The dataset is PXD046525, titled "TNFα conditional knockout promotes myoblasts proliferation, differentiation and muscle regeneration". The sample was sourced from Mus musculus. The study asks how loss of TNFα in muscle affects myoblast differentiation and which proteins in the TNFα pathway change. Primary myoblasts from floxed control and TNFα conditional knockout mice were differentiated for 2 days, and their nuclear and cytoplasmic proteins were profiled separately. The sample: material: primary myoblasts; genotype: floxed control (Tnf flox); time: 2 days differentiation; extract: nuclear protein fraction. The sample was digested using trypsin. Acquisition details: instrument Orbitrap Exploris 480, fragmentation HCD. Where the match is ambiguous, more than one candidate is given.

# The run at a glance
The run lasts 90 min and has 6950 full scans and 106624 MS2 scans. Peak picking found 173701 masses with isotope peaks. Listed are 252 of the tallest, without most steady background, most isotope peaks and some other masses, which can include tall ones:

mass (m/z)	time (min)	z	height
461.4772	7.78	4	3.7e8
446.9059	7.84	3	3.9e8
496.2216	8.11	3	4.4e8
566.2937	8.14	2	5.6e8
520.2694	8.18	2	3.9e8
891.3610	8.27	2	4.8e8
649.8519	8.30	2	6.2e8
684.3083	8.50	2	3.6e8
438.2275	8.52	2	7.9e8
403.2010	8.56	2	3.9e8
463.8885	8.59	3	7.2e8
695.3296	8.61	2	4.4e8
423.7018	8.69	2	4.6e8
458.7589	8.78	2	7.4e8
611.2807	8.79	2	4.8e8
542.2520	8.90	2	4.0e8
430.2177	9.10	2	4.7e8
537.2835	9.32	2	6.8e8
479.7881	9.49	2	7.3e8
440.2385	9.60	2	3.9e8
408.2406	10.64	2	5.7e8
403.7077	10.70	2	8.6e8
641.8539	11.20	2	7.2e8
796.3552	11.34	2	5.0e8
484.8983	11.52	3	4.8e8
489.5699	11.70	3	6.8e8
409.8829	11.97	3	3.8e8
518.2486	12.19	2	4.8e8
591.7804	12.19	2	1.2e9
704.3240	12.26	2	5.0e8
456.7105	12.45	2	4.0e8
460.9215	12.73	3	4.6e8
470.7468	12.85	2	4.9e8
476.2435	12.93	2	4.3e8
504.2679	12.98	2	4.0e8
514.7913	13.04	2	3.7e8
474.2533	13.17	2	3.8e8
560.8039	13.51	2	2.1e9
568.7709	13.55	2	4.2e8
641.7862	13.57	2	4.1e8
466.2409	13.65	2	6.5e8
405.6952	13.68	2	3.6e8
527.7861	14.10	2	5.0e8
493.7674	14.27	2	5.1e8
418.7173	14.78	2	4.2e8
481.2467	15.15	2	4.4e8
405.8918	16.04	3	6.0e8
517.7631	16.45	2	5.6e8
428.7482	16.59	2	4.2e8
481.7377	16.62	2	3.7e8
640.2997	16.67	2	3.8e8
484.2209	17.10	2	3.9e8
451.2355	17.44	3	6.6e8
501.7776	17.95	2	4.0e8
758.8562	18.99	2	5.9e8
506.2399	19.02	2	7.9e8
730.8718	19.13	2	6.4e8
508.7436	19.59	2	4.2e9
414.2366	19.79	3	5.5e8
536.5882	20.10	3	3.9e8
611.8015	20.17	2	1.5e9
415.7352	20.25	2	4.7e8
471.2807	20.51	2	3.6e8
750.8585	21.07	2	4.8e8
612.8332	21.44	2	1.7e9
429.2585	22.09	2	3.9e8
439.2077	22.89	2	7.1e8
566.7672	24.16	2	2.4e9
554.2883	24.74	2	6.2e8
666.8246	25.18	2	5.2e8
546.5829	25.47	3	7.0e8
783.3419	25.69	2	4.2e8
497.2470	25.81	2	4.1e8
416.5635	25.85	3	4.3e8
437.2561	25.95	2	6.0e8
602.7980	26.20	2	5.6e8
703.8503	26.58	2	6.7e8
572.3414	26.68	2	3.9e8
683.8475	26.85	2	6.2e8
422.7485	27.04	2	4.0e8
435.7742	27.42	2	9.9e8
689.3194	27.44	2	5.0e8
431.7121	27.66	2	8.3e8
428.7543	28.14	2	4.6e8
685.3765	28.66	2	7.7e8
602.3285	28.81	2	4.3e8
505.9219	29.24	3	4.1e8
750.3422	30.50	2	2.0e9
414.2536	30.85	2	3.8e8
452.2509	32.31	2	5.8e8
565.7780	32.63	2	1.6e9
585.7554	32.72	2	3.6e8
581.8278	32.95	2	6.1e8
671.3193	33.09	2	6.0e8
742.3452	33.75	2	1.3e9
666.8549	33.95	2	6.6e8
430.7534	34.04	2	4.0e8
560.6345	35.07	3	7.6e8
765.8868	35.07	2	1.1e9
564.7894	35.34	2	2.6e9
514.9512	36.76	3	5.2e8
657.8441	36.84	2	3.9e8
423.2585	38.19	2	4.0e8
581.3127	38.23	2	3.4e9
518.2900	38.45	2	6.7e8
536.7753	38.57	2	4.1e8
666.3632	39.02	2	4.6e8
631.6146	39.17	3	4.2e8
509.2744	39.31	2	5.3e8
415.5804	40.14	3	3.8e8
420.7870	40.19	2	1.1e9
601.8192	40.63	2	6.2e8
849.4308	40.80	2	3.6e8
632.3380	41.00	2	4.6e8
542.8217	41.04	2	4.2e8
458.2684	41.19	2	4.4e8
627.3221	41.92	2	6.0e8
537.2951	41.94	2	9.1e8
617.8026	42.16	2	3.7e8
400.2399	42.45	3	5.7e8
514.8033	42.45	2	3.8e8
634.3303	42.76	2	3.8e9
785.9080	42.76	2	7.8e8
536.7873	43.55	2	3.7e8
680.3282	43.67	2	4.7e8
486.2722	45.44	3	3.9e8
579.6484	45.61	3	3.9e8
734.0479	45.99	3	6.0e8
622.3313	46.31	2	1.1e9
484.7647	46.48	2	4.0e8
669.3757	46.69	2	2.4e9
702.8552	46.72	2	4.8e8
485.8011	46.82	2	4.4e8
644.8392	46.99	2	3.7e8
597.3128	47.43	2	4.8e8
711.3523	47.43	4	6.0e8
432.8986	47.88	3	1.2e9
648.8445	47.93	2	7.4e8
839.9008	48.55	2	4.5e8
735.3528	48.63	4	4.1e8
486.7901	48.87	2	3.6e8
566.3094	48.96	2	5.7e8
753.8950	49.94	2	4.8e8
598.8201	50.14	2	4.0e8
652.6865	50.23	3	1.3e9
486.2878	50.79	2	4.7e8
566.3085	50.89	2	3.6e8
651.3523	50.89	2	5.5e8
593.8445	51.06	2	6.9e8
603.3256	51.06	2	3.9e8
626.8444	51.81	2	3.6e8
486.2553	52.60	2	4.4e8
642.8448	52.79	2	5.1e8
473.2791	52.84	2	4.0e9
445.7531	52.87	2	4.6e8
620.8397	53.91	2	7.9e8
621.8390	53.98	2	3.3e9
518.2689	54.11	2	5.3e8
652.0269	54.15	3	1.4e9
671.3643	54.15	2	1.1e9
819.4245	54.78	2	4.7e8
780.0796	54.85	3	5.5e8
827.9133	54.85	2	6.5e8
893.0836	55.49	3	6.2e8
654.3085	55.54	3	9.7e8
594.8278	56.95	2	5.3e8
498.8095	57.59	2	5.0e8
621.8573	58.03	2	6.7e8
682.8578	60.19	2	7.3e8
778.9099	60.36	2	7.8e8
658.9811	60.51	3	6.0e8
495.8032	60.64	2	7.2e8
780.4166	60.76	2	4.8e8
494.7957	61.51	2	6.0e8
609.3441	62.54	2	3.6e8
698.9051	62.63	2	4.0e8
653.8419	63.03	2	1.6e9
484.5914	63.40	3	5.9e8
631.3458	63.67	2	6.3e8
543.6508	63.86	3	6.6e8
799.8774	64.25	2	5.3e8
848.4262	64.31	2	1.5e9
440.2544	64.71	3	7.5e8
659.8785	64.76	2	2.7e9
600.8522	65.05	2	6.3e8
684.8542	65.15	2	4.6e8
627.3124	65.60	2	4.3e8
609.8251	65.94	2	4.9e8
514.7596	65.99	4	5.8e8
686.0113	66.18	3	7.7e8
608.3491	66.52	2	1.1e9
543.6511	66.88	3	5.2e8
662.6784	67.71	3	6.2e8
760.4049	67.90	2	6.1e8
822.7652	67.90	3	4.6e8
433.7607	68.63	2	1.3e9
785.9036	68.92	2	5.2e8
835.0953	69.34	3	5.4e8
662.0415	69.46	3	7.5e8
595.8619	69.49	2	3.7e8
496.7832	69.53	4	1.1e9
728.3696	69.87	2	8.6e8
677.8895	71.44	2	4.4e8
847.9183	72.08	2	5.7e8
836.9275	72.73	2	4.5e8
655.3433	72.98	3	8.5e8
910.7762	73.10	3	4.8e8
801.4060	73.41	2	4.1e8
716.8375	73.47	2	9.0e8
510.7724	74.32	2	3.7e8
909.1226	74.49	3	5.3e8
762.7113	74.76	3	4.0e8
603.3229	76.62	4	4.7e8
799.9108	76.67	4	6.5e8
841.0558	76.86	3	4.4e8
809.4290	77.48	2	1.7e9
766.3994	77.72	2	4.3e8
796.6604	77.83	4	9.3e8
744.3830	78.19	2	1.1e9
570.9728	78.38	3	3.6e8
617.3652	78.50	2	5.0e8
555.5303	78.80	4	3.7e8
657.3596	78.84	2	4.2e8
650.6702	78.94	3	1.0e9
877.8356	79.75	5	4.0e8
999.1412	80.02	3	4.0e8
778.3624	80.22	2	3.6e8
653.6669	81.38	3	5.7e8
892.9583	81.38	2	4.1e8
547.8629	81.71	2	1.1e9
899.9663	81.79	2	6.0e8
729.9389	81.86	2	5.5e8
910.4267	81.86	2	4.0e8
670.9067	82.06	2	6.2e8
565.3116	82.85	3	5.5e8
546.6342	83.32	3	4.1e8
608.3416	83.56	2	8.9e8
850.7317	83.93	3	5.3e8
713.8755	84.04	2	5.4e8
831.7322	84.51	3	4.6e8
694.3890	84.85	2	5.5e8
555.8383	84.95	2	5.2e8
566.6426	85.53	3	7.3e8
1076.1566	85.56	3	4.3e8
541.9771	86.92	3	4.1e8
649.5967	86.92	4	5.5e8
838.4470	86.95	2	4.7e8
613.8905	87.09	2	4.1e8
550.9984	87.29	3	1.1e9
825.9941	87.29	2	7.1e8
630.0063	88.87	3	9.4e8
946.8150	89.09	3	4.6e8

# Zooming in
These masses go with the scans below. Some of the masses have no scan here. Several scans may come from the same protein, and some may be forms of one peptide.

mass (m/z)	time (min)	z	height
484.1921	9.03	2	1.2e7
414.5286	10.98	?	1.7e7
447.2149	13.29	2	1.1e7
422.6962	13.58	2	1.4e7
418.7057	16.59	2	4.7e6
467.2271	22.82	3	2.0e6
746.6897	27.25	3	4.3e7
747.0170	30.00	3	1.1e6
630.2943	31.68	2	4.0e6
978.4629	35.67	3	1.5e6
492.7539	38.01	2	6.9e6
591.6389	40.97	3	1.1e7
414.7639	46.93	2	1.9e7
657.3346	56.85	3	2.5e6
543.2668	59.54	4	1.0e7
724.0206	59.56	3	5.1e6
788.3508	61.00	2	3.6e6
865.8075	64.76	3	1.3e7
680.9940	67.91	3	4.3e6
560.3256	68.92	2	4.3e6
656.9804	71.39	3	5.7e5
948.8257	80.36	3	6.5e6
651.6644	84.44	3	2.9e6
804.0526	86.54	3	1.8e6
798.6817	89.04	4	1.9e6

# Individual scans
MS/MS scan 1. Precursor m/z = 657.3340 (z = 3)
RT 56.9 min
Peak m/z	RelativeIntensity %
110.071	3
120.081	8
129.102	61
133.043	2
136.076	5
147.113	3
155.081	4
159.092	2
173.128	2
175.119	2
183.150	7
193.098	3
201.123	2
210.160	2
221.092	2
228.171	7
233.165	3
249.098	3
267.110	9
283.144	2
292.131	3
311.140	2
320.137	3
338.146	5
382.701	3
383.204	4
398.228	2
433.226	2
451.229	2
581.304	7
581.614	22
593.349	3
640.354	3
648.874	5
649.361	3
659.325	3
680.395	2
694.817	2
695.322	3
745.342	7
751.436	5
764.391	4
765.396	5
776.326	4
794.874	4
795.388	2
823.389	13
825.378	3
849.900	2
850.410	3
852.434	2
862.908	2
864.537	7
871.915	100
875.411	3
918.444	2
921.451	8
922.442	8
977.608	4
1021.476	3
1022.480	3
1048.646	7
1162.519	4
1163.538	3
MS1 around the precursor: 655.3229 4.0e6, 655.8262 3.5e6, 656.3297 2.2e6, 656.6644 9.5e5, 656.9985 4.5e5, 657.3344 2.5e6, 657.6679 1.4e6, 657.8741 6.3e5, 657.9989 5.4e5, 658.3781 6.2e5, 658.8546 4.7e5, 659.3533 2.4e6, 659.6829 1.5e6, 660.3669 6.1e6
Candidate: KVPGVTAIELDEDTGTFR plus a sodium ion in place of a proton (+21.982 Da), site not determined
Confidence: 90%
Not ruled out: nothing close
From: RNA-binding protein FXR1 (Fxr1, Q61584)
Peaks accounted for:
120.08,F immonium
175.12,y1
210.16,b2-H2O
228.17,b2
581.30,y5
581.61,y16 3+
694.82,y12 2+
695.32,y12 2+ M+1
745.34,y13 2+
794.87,y14 2+
823.39,y15 2+
825.38,y7
862.91,y16-H2O 2+
871.92,y16 2+
921.45,y17 2+

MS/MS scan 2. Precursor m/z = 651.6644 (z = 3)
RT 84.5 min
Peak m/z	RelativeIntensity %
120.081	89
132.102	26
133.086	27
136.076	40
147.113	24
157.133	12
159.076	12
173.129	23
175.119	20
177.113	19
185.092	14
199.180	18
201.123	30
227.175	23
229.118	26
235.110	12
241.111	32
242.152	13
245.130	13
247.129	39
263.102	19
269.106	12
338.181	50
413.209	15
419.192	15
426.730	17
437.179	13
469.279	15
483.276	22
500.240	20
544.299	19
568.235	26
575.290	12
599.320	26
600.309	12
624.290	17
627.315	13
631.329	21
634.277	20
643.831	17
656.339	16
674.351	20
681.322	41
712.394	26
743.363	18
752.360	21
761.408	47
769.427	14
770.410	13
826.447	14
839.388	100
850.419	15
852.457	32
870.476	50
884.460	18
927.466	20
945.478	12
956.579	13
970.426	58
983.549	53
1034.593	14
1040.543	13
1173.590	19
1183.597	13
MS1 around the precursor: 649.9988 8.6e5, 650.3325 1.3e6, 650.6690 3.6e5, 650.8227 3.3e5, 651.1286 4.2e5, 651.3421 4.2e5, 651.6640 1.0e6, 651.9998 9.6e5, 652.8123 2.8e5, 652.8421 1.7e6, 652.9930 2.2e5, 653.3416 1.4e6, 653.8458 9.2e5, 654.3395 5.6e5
Candidate: RLEEALGTLMSALDDYR
Confidence: 99%
Not ruled out: nothing close
From: Rho family-interacting cell polarization regulator 1 (Ripor1, Q68FE6)
Peaks accounted for:
136.08,Y immonium
175.12,y1
242.15,int. ALG
338.18,y2
426.73,b8-H2O 2+
483.28,b9-H2O 2+
568.24,y4
599.32,b5
681.32,y5
712.39,b6
752.36,y6
769.43,b7
839.39,y7
852.46,b8-H2O
870.48,b8
970.43,y8
983.55,b9
1183.60,b11-H2O

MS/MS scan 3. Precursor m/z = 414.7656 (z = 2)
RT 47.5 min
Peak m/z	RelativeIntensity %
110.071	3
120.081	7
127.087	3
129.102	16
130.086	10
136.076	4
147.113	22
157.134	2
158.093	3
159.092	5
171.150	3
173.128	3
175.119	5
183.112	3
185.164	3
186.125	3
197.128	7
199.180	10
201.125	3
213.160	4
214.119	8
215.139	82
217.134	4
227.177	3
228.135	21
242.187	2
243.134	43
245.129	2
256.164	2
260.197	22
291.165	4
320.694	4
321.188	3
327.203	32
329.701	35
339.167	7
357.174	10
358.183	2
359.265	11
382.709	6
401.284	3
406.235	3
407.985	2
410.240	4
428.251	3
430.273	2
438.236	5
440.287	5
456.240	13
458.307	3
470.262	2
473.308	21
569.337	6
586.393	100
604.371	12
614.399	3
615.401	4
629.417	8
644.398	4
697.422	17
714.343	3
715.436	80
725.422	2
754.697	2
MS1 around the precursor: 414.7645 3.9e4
Candidate: LEINVLK
Confidence: 99%
Not ruled out: nothing close
From: Dual specificity protein kinase CLK3 (Clk3, O35492)
Peaks accounted for:
129.10,y1-H2O
130.09,y1-NH3
147.11,y1
185.16,int. VL-CO
186.13,int. NV-CO
213.16,int. VL
214.12,int. NV
215.14,a2
228.14,int. IN
242.19,y2-H2O
243.13,b2
260.20,y2
327.20,int. INV
339.17,int. EIN-H2O
357.17,int. EIN
359.27,y3
440.29,int. INVL
470.26,b4
473.31,y4
586.39,y5
697.42,y6-H2O
715.44,y6

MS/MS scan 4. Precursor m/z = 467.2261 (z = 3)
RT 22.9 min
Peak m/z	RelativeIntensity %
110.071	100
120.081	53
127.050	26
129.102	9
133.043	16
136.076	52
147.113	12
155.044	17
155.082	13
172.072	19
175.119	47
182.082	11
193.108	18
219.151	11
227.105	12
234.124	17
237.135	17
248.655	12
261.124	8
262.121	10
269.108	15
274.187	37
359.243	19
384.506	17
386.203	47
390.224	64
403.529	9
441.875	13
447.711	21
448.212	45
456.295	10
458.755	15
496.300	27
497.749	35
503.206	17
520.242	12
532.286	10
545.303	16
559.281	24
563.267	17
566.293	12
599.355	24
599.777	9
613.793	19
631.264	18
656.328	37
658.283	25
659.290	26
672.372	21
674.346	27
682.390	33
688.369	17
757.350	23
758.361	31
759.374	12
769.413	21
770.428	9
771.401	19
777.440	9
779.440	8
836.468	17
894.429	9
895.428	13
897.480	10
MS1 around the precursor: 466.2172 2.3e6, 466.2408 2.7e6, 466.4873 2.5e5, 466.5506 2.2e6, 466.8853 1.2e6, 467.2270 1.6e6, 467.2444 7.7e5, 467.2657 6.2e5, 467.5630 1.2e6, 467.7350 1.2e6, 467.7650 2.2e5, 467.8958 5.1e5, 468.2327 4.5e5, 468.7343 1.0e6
Candidate: HMAYQLC[Carbamidomethyl]HALR
Confidence: 90%
Not ruled out: nothing close
From: Dual specificity protein kinase CLK3 (Clk3, O35492)
Peaks accounted for:
110.07,H immonium
133.04,C(cam) immonium
136.08,Y immonium
175.12,y1
248.66,y4 2+
269.11,b2
359.24,y3
496.30,y4
503.21,b4
566.29,y9 2+
631.26,b5
656.33,y5
769.41,y6
897.48,y7

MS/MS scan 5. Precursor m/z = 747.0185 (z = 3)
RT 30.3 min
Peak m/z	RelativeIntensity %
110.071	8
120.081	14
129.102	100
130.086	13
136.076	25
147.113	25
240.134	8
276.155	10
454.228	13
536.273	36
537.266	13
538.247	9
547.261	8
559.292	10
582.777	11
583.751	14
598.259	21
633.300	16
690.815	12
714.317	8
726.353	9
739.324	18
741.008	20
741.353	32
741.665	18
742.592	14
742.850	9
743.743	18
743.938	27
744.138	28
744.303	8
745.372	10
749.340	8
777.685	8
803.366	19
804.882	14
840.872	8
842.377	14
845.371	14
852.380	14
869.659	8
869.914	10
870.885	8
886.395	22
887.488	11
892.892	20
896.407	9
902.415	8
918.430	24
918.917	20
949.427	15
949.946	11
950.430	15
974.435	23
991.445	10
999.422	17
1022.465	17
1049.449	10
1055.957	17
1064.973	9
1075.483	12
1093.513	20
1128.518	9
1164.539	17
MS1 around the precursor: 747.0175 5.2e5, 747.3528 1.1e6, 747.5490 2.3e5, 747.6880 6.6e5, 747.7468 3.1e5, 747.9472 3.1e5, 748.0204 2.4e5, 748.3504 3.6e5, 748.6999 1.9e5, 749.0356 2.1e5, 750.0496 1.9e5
Candidate: KLGEMWNN[Deamidated]TAADDKQPYEK
Confidence: 90%
Not ruled out: KLGEMWN[Deamidated]NTAADDKQPYEK (5%)
From: High mobility group protein B1 (Hmgb1, P63158)
Fragments explained for the leading candidate:
129.10,y1-H2O
130.09,y1-NH3
136.08,Y immonium
147.11,y1
276.16,y2
454.23,y7 2+
536.27,y4
538.25,b9 2+
547.26,y9 2+
559.29,b5
582.78,y10 2+
633.30,y11 2+
690.82,y12 2+
739.32,y13-NH3 2+
741.01,prec-H2O 3+
741.35,prec-NH3 3+
745.37,b6
840.87,y14 2+
842.38,b7-NH3
852.38,b15 2+
974.44,b8
999.42,y17 2+
1022.47,y8
1055.96,y18 2+
1075.48,b9
1093.51,y9
1128.52,b10-H2O
1164.54,y10

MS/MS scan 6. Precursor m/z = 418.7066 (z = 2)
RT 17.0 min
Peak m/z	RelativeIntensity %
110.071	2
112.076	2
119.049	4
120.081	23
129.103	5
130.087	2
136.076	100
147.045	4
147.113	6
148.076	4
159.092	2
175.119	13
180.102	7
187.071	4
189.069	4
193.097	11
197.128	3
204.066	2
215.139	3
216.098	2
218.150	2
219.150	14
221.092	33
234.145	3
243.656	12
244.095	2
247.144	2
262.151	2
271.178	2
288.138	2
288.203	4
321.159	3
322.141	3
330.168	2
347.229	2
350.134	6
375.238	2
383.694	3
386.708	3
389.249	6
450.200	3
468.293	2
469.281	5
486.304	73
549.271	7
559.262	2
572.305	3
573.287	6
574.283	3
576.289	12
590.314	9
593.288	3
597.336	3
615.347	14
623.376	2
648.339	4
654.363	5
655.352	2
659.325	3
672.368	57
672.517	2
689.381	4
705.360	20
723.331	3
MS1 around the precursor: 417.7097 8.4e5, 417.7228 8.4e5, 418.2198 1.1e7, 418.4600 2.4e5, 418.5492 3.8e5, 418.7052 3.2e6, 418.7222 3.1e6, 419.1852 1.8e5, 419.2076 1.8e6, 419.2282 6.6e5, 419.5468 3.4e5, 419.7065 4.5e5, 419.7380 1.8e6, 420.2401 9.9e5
Candidate: MGVVECAK
Confidence: 90%
Not ruled out: nothing close
From: Proliferation-associated protein 2G4 (Pa2g4, P50580)
Peaks accounted for:
129.10,y1-H2O
130.09,y1-NH3
147.11,y1
189.07,b2
218.15,y2
288.14,b3
321.16,y3
450.20,y4
549.27,y5
648.34,y6
705.36,y7

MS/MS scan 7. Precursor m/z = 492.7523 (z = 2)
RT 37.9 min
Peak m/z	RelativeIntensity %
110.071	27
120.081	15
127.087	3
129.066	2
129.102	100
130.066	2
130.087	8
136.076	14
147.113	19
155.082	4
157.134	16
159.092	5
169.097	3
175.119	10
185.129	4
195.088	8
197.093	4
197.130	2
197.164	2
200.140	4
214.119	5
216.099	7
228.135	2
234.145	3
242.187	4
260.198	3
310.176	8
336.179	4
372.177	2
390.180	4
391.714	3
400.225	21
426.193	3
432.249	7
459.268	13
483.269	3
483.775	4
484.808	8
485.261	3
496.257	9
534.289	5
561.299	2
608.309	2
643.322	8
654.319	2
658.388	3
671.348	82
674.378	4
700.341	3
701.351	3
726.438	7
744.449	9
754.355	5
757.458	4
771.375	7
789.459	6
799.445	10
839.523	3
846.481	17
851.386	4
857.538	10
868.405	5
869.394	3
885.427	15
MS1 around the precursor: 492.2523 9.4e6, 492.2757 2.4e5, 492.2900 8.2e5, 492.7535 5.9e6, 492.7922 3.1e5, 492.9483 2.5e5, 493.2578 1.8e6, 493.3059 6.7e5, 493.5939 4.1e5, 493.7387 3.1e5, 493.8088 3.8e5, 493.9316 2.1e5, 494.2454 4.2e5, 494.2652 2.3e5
Candidate: VNQFWYK
Confidence: 99%
Not ruled out: nothing close
From: Crooked neck-like protein 1 (Crnkl1, P63154)
Peaks accounted for:
120.08,F immonium
129.10,y1-H2O
130.09,y1-NH3
136.08,Y immonium
147.11,y1
159.09,W immonium
197.09,b2-NH3
214.12,b2
310.18,y2
390.18,int. NQF
496.26,y3
643.32,y4
754.36,y5-NH3
868.41,y6-NH3
885.43,y6

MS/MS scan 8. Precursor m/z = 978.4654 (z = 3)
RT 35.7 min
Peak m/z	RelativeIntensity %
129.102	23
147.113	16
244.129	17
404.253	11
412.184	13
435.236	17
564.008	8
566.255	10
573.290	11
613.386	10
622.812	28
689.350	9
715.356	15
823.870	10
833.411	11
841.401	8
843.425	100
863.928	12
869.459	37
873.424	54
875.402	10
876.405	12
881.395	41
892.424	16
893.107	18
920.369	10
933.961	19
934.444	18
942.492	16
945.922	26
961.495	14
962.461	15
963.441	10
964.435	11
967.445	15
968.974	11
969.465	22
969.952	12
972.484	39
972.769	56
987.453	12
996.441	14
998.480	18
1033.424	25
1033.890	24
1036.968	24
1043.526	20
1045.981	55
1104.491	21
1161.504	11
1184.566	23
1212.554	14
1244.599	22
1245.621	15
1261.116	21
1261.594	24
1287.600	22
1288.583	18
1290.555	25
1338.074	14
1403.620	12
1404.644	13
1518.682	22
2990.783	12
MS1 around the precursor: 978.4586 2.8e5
Candidate: GSSNTSDRDLAGELDKDETVPENDQIK
Confidence: 90%
Not ruled out: nothing close
From: A-kinase anchor protein 1, mitochondrial (Akap1, O08715)
Peaks accounted for:
129.10,y1-H2O
147.11,y1
244.13,int. DK
823.87,b16 2+
843.43,y7
881.40,b17 2+
920.37,b9
942.49,y8
945.92,b18 2+
972.77,prec-NH3 3+
987.45,b19-H2O 2+
996.44,b19 2+
998.48,y18-H2O 2+
1036.97,b20-H2O 2+
1043.53,y9
1045.98,b20 2+
1104.49,b11
1161.50,b12
1287.60,y11
1290.56,b13
1403.62,b14
1518.68,b15

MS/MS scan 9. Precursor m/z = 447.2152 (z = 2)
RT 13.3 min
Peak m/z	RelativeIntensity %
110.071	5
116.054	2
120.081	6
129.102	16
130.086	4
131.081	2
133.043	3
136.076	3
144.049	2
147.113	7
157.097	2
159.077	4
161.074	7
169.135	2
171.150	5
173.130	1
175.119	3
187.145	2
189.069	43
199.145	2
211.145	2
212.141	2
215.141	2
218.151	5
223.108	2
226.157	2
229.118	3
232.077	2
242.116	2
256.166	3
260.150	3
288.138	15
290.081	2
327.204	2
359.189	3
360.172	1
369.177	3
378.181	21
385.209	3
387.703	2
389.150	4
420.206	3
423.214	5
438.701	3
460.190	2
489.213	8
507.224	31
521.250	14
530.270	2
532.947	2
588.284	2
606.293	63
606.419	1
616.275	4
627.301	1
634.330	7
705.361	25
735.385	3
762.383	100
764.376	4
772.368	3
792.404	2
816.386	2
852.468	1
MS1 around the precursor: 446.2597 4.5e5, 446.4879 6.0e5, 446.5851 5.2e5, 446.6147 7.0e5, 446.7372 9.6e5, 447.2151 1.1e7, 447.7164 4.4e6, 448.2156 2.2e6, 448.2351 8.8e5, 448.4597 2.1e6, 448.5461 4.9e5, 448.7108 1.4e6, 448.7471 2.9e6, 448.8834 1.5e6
Compared with scan 6, this peptide measures about 57.02 Da heavier. Recurring here: scan 6's b2, b3, y1 and y2. Shifted by that mass: scan 6's y3 to 378.18, y4 to 507.22, y5 to 606.29, y6 to 705.36, y7 to 762.38.
Candidate: MGVVEC[Carbamidomethyl]AK
Confidence: 99%
Not ruled out: nothing close
From: Proliferation-associated protein 2G4 (Pa2g4, P50580)
Peaks accounted for:
129.10,y1-H2O
130.09,y1-NH3
133.04,C(cam) immonium
147.11,y1
157.10,int. GV
161.07,a2
171.15,int. VV-CO
189.07,b2
199.15,int. VV
218.15,y2
229.12,int. VE
232.08,int. C[Carbamidomethyl]A
256.17,int. GVV
288.14,b3
290.08,int. EC[Carbamidomethyl]
360.17,y3-H2O
378.18,y3
385.21,int. GVVE
389.15,int. VEC[Carbamidomethyl]
438.70,prec-NH3 2+
460.19,int. VEC[Carbamidomethyl]A
489.21,y4-H2O
507.22,y4
588.28,y5-H2O
606.29,y5
705.36,y6
762.38,y7

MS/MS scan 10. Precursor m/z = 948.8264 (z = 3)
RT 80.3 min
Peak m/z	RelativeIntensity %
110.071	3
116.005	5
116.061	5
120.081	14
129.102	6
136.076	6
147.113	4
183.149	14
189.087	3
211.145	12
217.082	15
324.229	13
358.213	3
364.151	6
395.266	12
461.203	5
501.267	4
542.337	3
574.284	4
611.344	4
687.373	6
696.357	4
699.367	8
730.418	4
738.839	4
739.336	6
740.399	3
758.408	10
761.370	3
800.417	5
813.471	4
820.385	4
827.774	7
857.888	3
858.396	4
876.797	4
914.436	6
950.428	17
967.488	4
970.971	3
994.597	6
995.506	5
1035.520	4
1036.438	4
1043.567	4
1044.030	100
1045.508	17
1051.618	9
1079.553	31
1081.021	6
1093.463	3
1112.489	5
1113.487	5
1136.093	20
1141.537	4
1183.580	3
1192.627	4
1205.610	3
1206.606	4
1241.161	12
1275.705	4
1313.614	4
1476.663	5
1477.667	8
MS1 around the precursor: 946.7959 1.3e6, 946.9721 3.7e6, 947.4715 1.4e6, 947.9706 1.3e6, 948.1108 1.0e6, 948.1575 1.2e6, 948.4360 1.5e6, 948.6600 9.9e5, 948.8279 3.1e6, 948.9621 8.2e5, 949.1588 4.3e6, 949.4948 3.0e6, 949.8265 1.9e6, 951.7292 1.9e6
Candidate: SEFPILAPGGGEGEEVSHGPPQVAELLK
Confidence: 90%
Not ruled out: nothing close
From: A-kinase anchor protein 1, mitochondrial (Akap1, O08715)
Peaks accounted for:
110.07,H immonium
120.08,F immonium
129.10,y1-H2O
147.11,y1
183.15,int. PI-CO
189.09,a2
211.15,int. PI
217.08,b2
324.23,int. PIL
358.21,int. FPI
364.15,b3
395.27,int. PILA
461.20,b4
574.28,b5
687.37,b6
730.42,a7
740.40,b7-H2O
758.41,b7
827.77,y25 3+
876.80,y26 3+
994.60,y9
995.51,y20 2+
1035.52,y21-NH3 2+
1044.03,y21 2+
1051.62,y10
1079.55,y22 2+
1136.09,y23 2+
1192.63,y24 2+
1241.16,y25 2+
1275.71,y12

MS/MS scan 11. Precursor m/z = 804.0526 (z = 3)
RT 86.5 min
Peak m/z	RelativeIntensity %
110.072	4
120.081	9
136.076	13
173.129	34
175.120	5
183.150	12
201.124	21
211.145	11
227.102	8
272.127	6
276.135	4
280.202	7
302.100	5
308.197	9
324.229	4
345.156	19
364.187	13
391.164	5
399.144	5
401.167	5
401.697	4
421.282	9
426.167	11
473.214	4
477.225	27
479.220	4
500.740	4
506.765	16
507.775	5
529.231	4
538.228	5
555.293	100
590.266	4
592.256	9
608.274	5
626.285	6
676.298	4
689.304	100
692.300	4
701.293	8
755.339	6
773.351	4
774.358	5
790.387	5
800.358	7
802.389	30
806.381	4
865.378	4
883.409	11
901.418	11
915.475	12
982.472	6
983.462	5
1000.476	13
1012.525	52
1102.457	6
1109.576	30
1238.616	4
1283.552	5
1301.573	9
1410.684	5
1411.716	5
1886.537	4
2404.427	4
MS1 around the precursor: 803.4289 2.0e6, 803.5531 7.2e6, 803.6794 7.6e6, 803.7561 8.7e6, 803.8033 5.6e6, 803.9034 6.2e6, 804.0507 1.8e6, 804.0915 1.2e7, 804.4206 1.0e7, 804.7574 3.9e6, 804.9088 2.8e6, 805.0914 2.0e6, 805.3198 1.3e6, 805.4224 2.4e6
Candidate: TVYFDFQVGDEPPILPDMGNR
Confidence: 99%
Not ruled out: nothing close
From: Transmembrane emp24 domain-containing protein 3 (Tmed3, Q78IS1)
Peaks accounted for:
120.08,F immonium
136.08,Y immonium
173.13,a2
175.12,y1
183.15,int. PI-CO
201.12,b2
211.15,int. PI
227.10,int. EP
272.13,int. VGD
276.14,int. FQ
302.10,int. GDE
308.20,int. PPI
324.23,int. PIL
345.16,y6 2+
364.19,b3
391.16,int. DFQ
401.17,int. VGDE
401.70,y7 2+
421.28,int. PPIL
426.17,int. YFD
477.23,y4
506.77,y9 2+
538.23,int. FDFQ
555.29,y10 2+
592.26,y5
608.27,b5-H2O
626.29,b5
689.30,y6
755.34,b6-H2O
773.35,b6
802.39,y7
883.41,b7-H2O
901.42,b7
915.48,y8
982.47,b8-H2O
983.46,b8-NH3
1000.48,b8
1012.53,y9
1109.58,y10
1238.62,y11
1283.55,b11-H2O
1301.57,b11
1410.68,y13

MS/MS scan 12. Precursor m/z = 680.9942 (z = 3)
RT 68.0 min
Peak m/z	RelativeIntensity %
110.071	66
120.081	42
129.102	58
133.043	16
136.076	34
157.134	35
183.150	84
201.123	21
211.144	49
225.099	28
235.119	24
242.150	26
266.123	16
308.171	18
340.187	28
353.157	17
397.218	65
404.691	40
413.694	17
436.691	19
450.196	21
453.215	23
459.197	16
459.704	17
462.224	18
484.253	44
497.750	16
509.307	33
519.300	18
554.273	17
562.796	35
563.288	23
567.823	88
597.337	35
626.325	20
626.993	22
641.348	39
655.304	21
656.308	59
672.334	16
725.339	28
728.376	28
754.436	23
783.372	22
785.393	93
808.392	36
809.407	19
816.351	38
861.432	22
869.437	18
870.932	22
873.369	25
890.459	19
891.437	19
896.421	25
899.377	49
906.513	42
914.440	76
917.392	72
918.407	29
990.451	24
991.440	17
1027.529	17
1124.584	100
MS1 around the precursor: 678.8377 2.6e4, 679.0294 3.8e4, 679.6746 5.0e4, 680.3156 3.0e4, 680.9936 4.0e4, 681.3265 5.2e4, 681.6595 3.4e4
Candidate: VAHSFNC[Carbamidomethyl]TPIEGMLSHQL
Confidence: 99%
Not ruled out: nothing close
From: Proliferation-associated protein 2G4 (Pa2g4, P50580)
Peaks accounted for:
110.07,H immonium
120.08,F immonium
133.04,C(cam) immonium
183.15,int. PI-CO
201.12,int. LS
211.14,int. PI
225.10,int. HS
242.15,y2-H2O
266.12,int. HQ
308.17,b3
340.19,int. PIE
353.16,int. SHQ
397.22,y3
450.20,b8-H2O 2+
459.20,b8 2+
459.70,b8 2+ M+1
484.25,y4
554.27,y10-NH3 2+
562.80,y10 2+
597.34,y5
656.31,b6
728.38,y6
785.39,y7
816.35,b7
896.42,y8-H2O
899.38,b8-H2O
914.44,y8
917.39,b8
1027.53,y9
1124.58,y10

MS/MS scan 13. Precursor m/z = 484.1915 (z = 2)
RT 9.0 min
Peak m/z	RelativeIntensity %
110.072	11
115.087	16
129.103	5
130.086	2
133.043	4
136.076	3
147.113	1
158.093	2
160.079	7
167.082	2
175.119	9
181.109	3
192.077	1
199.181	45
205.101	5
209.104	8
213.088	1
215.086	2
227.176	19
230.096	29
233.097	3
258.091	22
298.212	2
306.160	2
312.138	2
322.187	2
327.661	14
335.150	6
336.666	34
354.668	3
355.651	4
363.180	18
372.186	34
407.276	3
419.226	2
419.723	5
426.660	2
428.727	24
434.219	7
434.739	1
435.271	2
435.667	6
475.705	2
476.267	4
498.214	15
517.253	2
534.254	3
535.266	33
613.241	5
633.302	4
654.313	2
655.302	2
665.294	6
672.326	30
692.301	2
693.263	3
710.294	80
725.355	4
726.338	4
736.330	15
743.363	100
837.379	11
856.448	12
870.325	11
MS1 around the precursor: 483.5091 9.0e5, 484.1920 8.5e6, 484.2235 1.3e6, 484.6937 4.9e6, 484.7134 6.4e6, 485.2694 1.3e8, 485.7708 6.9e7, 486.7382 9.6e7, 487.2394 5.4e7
Candidate: PC[Carbamidomethyl]PDYC[Carbamidomethyl]R
Confidence: 90%
Not ruled out: nothing close
Peaks accounted for:
133.04,C(cam) immonium
136.08,Y immonium
158.09,y1-NH3
175.12,y1
230.10,a2
258.09,b2
335.15,y2
355.65,y5 2+
426.66,y6-H2O 2+
435.67,y6 2+
498.21,y3
613.24,y4
693.26,y5-NH3
710.29,y5
870.33,y6
Probably mixed in: MTAMDNASK, charge 2, m/z 484.71; its peaks: y1 147.11, b2 233.10, y4 419.23, y5 534.25, y6 665.29, y7 736.33, y8 837.38

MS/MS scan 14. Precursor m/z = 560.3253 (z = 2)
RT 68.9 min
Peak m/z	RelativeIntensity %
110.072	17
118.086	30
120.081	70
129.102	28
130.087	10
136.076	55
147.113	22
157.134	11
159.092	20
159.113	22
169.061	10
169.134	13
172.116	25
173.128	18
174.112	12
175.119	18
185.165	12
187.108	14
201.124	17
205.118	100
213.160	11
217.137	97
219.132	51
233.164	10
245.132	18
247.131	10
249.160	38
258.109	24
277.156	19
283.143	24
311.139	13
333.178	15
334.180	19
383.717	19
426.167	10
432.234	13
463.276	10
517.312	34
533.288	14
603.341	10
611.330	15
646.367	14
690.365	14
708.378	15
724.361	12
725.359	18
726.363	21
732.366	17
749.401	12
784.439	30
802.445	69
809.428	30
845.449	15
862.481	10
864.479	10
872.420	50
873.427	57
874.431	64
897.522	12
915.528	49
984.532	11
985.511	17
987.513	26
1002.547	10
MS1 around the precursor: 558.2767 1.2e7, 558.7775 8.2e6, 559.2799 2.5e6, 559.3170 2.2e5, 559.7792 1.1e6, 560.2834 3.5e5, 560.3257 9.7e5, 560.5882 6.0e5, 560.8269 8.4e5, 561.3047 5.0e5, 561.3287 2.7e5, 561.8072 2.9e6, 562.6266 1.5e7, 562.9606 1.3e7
Candidate: KGIAFPTSISV
Confidence: 85%
Not ruled out: anything else (15%)
From: Proliferation-associated protein 2G4 (Pa2g4, P50580)
Peaks accounted for:
118.09,y1
120.08,F immonium
187.11,y2-H2O
205.12,y2
517.31,b5
784.44,b8-H2O
802.45,b8
897.52,b9-H2O
915.53,b9

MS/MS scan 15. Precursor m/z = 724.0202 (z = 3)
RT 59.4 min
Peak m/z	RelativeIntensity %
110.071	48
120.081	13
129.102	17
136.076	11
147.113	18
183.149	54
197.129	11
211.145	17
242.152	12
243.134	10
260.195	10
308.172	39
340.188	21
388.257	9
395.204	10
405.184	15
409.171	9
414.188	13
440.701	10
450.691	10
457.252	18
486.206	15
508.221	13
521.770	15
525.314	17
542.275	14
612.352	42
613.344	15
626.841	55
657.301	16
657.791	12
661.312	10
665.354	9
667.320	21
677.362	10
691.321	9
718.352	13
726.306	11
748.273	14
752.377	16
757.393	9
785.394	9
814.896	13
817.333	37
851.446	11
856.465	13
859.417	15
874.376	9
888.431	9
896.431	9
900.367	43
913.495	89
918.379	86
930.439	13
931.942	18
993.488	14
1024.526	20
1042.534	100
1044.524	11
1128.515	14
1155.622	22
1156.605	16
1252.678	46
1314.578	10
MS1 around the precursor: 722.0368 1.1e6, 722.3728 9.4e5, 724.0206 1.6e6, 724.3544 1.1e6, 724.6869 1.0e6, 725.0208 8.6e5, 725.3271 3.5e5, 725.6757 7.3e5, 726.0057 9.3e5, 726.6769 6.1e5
Candidate: VAHSFN[Deamidated]C[Carbamidomethyl]TPIEGMLSHQLK
Confidence: 99%
Not ruled out: nothing close
From: Proliferation-associated protein 2G4 (Pa2g4, P50580)
Peaks accounted for:
110.07,H immonium
120.08,F immonium
129.10,y1-H2O
147.11,y1
183.15,int. PI-CO
211.15,int. PI
242.15,int. QL
243.13,int. IE
260.20,y2
308.17,b3
340.19,int. PIE
388.26,y3
395.20,b4
409.17,b7 2+
450.69,b8-H2O 2+
457.25,y8 2+
508.22,b9 2+
521.77,y9 2+
525.31,y4
542.28,b5
612.35,y5
626.84,y11 2+
657.30,b6
657.79,b12 2+
667.32,y17 3+
677.36,y12 2+
718.35,prec-NH3 3+
757.39,y13 2+
814.90,y14 2+
817.33,b7
856.47,y7
888.43,y15 2+
900.37,b8-H2O
913.50,y8
918.38,b8
931.94,y16 2+
1024.53,y9-H2O
1042.53,y9
1128.52,b10
1155.62,y10
1252.68,y11
1314.58,b12

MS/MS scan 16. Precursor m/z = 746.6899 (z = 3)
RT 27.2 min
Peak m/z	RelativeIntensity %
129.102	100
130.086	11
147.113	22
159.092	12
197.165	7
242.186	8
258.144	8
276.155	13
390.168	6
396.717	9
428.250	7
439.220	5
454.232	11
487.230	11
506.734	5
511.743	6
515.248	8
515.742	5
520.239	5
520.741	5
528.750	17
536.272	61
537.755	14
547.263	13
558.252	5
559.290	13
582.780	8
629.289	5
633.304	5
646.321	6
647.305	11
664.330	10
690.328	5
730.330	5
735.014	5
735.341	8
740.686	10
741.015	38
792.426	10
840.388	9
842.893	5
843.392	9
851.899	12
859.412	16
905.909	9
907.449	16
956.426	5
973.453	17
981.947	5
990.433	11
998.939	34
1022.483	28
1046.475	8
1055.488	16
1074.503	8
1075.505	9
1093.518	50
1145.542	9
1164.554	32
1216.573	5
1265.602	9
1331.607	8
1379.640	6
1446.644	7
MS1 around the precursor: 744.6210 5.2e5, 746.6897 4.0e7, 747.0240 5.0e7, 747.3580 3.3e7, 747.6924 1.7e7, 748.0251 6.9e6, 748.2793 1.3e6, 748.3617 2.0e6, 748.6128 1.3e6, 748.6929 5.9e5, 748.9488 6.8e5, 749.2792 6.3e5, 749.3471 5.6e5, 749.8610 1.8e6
Compared with scan 5, this peptide measures about 0.99 Da lighter. Recurring here: scan 5's y4, y7 2+, y8, y9, y9 2+, y10, y10 2+ and y11 2+. Moved by the same mass, divided by the ion's charge: scan 5's b8 to 973.45, b9 to 1074.50, b9 2+ to 537.76, b15 2+ to 851.90, y12 2+ to 690.33.
Candidate: KLGEMWNNTAADDKQPYEK
Confidence: 99%
Not ruled out: nothing close
From: High mobility group protein B1 (Hmgb1, P63158)
Peaks accounted for:
129.10,y1-H2O
130.09,y1-NH3
147.11,y1
159.09,W immonium
242.19,b2
258.14,y2-H2O
276.16,y2
390.17,int. PYE
396.72,y6 2+
428.25,b4
439.22,y3
454.23,y7 2+
487.23,b8 2+
511.74,y8 2+
528.75,b9-H2O 2+
536.27,y4
537.76,b9 2+
547.26,y9 2+
559.29,b5
582.78,y10 2+
633.30,y11 2+
646.32,y5-H2O
647.31,y5-NH3
664.33,y5
690.33,y12 2+
740.69,prec-H2O 3+
741.02,prec-NH3 3+
792.43,y6
840.39,y14 2+
842.89,b15-H2O 2+
843.39,b15-H2O 2+ M+1
851.90,b15 2+
859.41,b7
905.91,y15 2+
907.45,y7
956.43,b8-NH3
973.45,b8
981.95,b17 2+
990.43,y17-NH3 2+
998.94,y17 2+
1022.48,y8
1046.48,b18 2+
1055.49,y18 2+
1074.50,b9
1075.51,y9-H2O
1093.52,y9
1145.54,b10
1164.55,y10
1216.57,b11
1265.60,y11
1331.61,b12
1379.64,y12
1446.64,b13

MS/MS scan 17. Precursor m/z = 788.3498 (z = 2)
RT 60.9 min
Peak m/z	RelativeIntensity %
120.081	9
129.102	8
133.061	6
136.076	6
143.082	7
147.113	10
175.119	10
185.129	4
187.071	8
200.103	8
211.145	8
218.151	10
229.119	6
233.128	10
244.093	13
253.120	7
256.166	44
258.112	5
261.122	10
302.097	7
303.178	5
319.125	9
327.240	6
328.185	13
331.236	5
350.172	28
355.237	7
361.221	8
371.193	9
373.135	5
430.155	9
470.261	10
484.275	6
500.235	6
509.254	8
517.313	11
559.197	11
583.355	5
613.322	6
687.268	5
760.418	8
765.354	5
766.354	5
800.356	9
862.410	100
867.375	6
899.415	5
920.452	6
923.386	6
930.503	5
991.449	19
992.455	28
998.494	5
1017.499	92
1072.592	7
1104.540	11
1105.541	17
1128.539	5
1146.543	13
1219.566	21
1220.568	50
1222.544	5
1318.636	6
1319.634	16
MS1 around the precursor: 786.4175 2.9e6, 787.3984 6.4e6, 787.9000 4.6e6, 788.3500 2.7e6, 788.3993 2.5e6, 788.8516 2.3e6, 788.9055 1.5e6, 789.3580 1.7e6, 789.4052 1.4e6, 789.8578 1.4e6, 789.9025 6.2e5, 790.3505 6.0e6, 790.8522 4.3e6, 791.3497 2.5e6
Candidate: AN[Deamidated]DQEPC[Carbamidomethyl]GWWLAK
Confidence: 98%
Not ruled out: nothing close
From: RNA-binding protein FXR1 (Fxr1, Q61584)
Peaks accounted for:
129.10,y1-H2O
147.11,y1
187.07,b2
218.15,y2
302.10,b3
331.24,y3
373.14,int. DQE
430.16,b4
509.25,y8 2+
517.31,y4
559.20,b5
687.27,int. PC[Carbamidomethyl]GWW
760.42,y6
800.36,int. PC[Carbamidomethyl]GWWL
920.45,y7
1017.50,y8
1128.54,y9-H2O
1146.54,y9

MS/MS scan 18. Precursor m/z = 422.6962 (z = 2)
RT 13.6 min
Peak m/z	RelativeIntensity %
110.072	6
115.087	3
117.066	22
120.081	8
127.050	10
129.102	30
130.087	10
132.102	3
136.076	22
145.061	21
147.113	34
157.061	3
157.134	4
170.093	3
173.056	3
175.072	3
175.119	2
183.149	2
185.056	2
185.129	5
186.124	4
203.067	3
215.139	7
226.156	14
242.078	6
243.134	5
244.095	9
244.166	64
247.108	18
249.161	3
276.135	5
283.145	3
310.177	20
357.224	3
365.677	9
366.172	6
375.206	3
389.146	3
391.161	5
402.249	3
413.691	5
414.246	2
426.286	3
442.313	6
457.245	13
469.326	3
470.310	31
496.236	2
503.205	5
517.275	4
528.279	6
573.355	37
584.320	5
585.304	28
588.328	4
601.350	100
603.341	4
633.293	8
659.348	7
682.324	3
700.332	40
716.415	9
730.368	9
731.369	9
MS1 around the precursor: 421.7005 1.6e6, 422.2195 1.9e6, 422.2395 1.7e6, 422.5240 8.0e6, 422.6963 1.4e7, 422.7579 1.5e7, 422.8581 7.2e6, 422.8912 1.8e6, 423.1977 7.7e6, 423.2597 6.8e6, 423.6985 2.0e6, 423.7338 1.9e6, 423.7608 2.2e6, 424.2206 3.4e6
Candidate: GSN[Deamidated]GAFYK
Confidence: 99%
Not ruled out: nothing close
From: RNA-binding protein FXR1 (Fxr1, Q61584) (or a close relative)
Peaks accounted for:
117.07,a2
120.08,F immonium
127.05,b2-H2O
129.10,y1-H2O
130.09,y1-NH3
136.08,Y immonium
145.06,b2
147.11,y1
242.08,b3-H2O
244.10,int. N[Deamidated]GA
276.14,int. GAF
310.18,y2
391.16,int. N[Deamidated]GAF
413.69,prec-H2O 2+
457.25,y3
528.28,y4
585.30,y5
700.33,y6

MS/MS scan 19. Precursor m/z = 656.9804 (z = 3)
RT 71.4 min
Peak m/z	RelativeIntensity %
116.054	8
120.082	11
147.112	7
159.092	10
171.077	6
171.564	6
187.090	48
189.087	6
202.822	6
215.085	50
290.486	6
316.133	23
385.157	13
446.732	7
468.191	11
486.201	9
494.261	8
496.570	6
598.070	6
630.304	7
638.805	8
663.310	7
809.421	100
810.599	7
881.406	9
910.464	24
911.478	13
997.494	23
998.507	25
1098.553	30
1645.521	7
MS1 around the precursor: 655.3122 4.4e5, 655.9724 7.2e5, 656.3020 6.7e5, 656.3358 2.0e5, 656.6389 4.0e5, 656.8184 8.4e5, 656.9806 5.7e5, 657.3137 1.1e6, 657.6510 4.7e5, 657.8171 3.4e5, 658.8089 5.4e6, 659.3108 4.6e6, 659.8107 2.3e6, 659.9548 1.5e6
Candidate: unidentified

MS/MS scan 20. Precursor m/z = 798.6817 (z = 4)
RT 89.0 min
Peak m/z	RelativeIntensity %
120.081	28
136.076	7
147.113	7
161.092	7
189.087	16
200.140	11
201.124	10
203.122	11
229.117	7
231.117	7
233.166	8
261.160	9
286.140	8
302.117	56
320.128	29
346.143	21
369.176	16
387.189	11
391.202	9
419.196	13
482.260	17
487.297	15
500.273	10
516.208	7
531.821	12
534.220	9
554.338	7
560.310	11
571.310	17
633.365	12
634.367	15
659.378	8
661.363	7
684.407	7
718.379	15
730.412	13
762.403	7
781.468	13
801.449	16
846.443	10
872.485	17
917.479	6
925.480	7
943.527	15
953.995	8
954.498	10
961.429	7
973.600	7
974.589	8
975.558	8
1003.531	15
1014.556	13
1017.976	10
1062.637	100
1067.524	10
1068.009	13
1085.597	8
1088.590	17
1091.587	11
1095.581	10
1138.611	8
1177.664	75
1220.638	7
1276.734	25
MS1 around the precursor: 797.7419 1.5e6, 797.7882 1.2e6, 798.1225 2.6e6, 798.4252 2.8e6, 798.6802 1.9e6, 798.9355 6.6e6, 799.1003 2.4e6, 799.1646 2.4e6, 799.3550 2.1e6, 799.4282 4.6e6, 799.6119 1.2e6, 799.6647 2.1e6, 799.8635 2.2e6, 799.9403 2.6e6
Candidate: IDLGVHVDGFIANVAHTFVIGVAQGTQVTGR
Confidence: 90%
Not ruled out: nothing close
From: Proliferation-associated protein 2G4 (Pa2g4, P50580)
Peaks accounted for:
120.08,F immonium
201.12,a2
229.12,b2
560.31,y5
634.37,y13-H2O 2+
661.36,y6
718.38,y7
846.44,y8
917.48,y9
954.00,b18 2+
954.50,b18 2+ M+1
1003.53,b19 2+
1088.59,b21 2+
1220.64,y24-H2O 2+

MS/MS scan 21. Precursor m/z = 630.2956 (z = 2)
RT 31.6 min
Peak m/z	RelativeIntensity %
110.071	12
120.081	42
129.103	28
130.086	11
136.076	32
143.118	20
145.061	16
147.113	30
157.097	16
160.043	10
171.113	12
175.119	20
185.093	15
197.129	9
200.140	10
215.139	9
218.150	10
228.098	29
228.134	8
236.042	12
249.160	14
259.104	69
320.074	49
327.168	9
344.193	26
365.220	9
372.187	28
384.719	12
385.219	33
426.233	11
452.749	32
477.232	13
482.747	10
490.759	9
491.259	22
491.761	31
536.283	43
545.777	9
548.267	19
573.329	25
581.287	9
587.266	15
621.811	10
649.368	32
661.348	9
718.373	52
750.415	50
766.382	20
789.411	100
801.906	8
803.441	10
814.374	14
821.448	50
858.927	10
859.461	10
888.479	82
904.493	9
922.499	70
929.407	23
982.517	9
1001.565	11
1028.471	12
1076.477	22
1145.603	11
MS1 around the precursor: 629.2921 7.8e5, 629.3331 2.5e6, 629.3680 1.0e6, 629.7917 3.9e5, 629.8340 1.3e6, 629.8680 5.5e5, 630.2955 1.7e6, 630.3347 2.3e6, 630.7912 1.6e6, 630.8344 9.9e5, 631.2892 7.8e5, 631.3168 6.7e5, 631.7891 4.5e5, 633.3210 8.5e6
Candidate: unidentified
Some peaks fit a peptide that may have been co-isolated: SGNIVAGIANESK, charge 2, m/z 630.33; its peaks: b2 145.06, y1 147.11, b3 259.10, b4 372.19, y4 477.23, y5 548.27, y6 661.35, y7 718.37, y8 789.41, y9 888.48, y10 1001.57

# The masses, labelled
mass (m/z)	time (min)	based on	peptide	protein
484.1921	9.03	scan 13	PC[Carbamidomethyl]PDYC[Carbamidomethyl]R	-
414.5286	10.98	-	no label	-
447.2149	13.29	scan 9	MGVVEC[Carbamidomethyl]AK	Pa2g4
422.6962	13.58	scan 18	GSN[Deamidated]GAFYK	Fxr1 (or a close relative)
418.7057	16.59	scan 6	MGVVECAK	Pa2g4
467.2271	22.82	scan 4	HMAYQLC[Carbamidomethyl]HALR	Clk3
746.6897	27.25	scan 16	KLGEMWNNTAADDKQPYEK	Hmgb1
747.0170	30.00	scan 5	KLGEMWNN[Deamidated]TAADDKQPYEK (site uncertain)	Hmgb1
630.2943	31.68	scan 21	no label	-
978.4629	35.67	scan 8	GSSNTSDRDLAGELDKDETVPENDQIK	Akap1
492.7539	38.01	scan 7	VNQFWYK	Crnkl1
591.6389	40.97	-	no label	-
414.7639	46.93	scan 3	LEINVLK	Clk3
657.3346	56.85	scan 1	KVPGVTAIELDEDTGTFR with a sodium ion in place of a proton (+21.982 Da); the site is not settled	Fxr1
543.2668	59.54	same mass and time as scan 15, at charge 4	VAHSFN[Deamidated]C[Carbamidomethyl]TPIEGMLSHQLK	Pa2g4
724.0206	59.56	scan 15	VAHSFN[Deamidated]C[Carbamidomethyl]TPIEGMLSHQLK	Pa2g4
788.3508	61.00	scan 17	AN[Deamidated]DQEPC[Carbamidomethyl]GWWLAK	Fxr1
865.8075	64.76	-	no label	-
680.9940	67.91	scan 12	VAHSFNC[Carbamidomethyl]TPIEGMLSHQL	Pa2g4
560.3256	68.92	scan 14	KGIAFPTSISV	Pa2g4
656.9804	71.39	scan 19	no label	-
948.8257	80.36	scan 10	SEFPILAPGGGEGEEVSHGPPQVAELLK	Akap1
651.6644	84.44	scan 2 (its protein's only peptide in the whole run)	RLEEALGTLMSALDDYR	Ripor1 (rests on one peptide)
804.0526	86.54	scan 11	TVYFDFQVGDEPPILPDMGNR	Tmed3
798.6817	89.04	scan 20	IDLGVHVDGFIANVAHTFVIGVAQGTQVTGR	Pa2g4

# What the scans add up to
- Scans 1, 17 and 18: 3 peptides of RNA-binding protein FXR1 (Fxr1, Q61584). These scans cover residues 10-17, 71-83 and 246-263 of its 677 residues. 1 of the peptides could also come from a close relative.
- Scans 3 and 4: 2 peptides of Dual specificity protein kinase CLK3 (Clk3, O35492). These scans cover residues 200-206 and 262-272 of its 490 residues.
- Scans 6, 9, 12, 14, 15 and 20: 5 peptides of Proliferation-associated protein 2G4 (Pa2g4, P50580). These scans cover residues 72-82, 108-138, 173-191 and 291-298 of its 394 residues.
- Scans 8 and 10: 2 peptides of A-kinase anchor protein 1, mitochondrial (Akap1, O08715). These scans cover residues 220-247 and 281-307 of its 857 residues.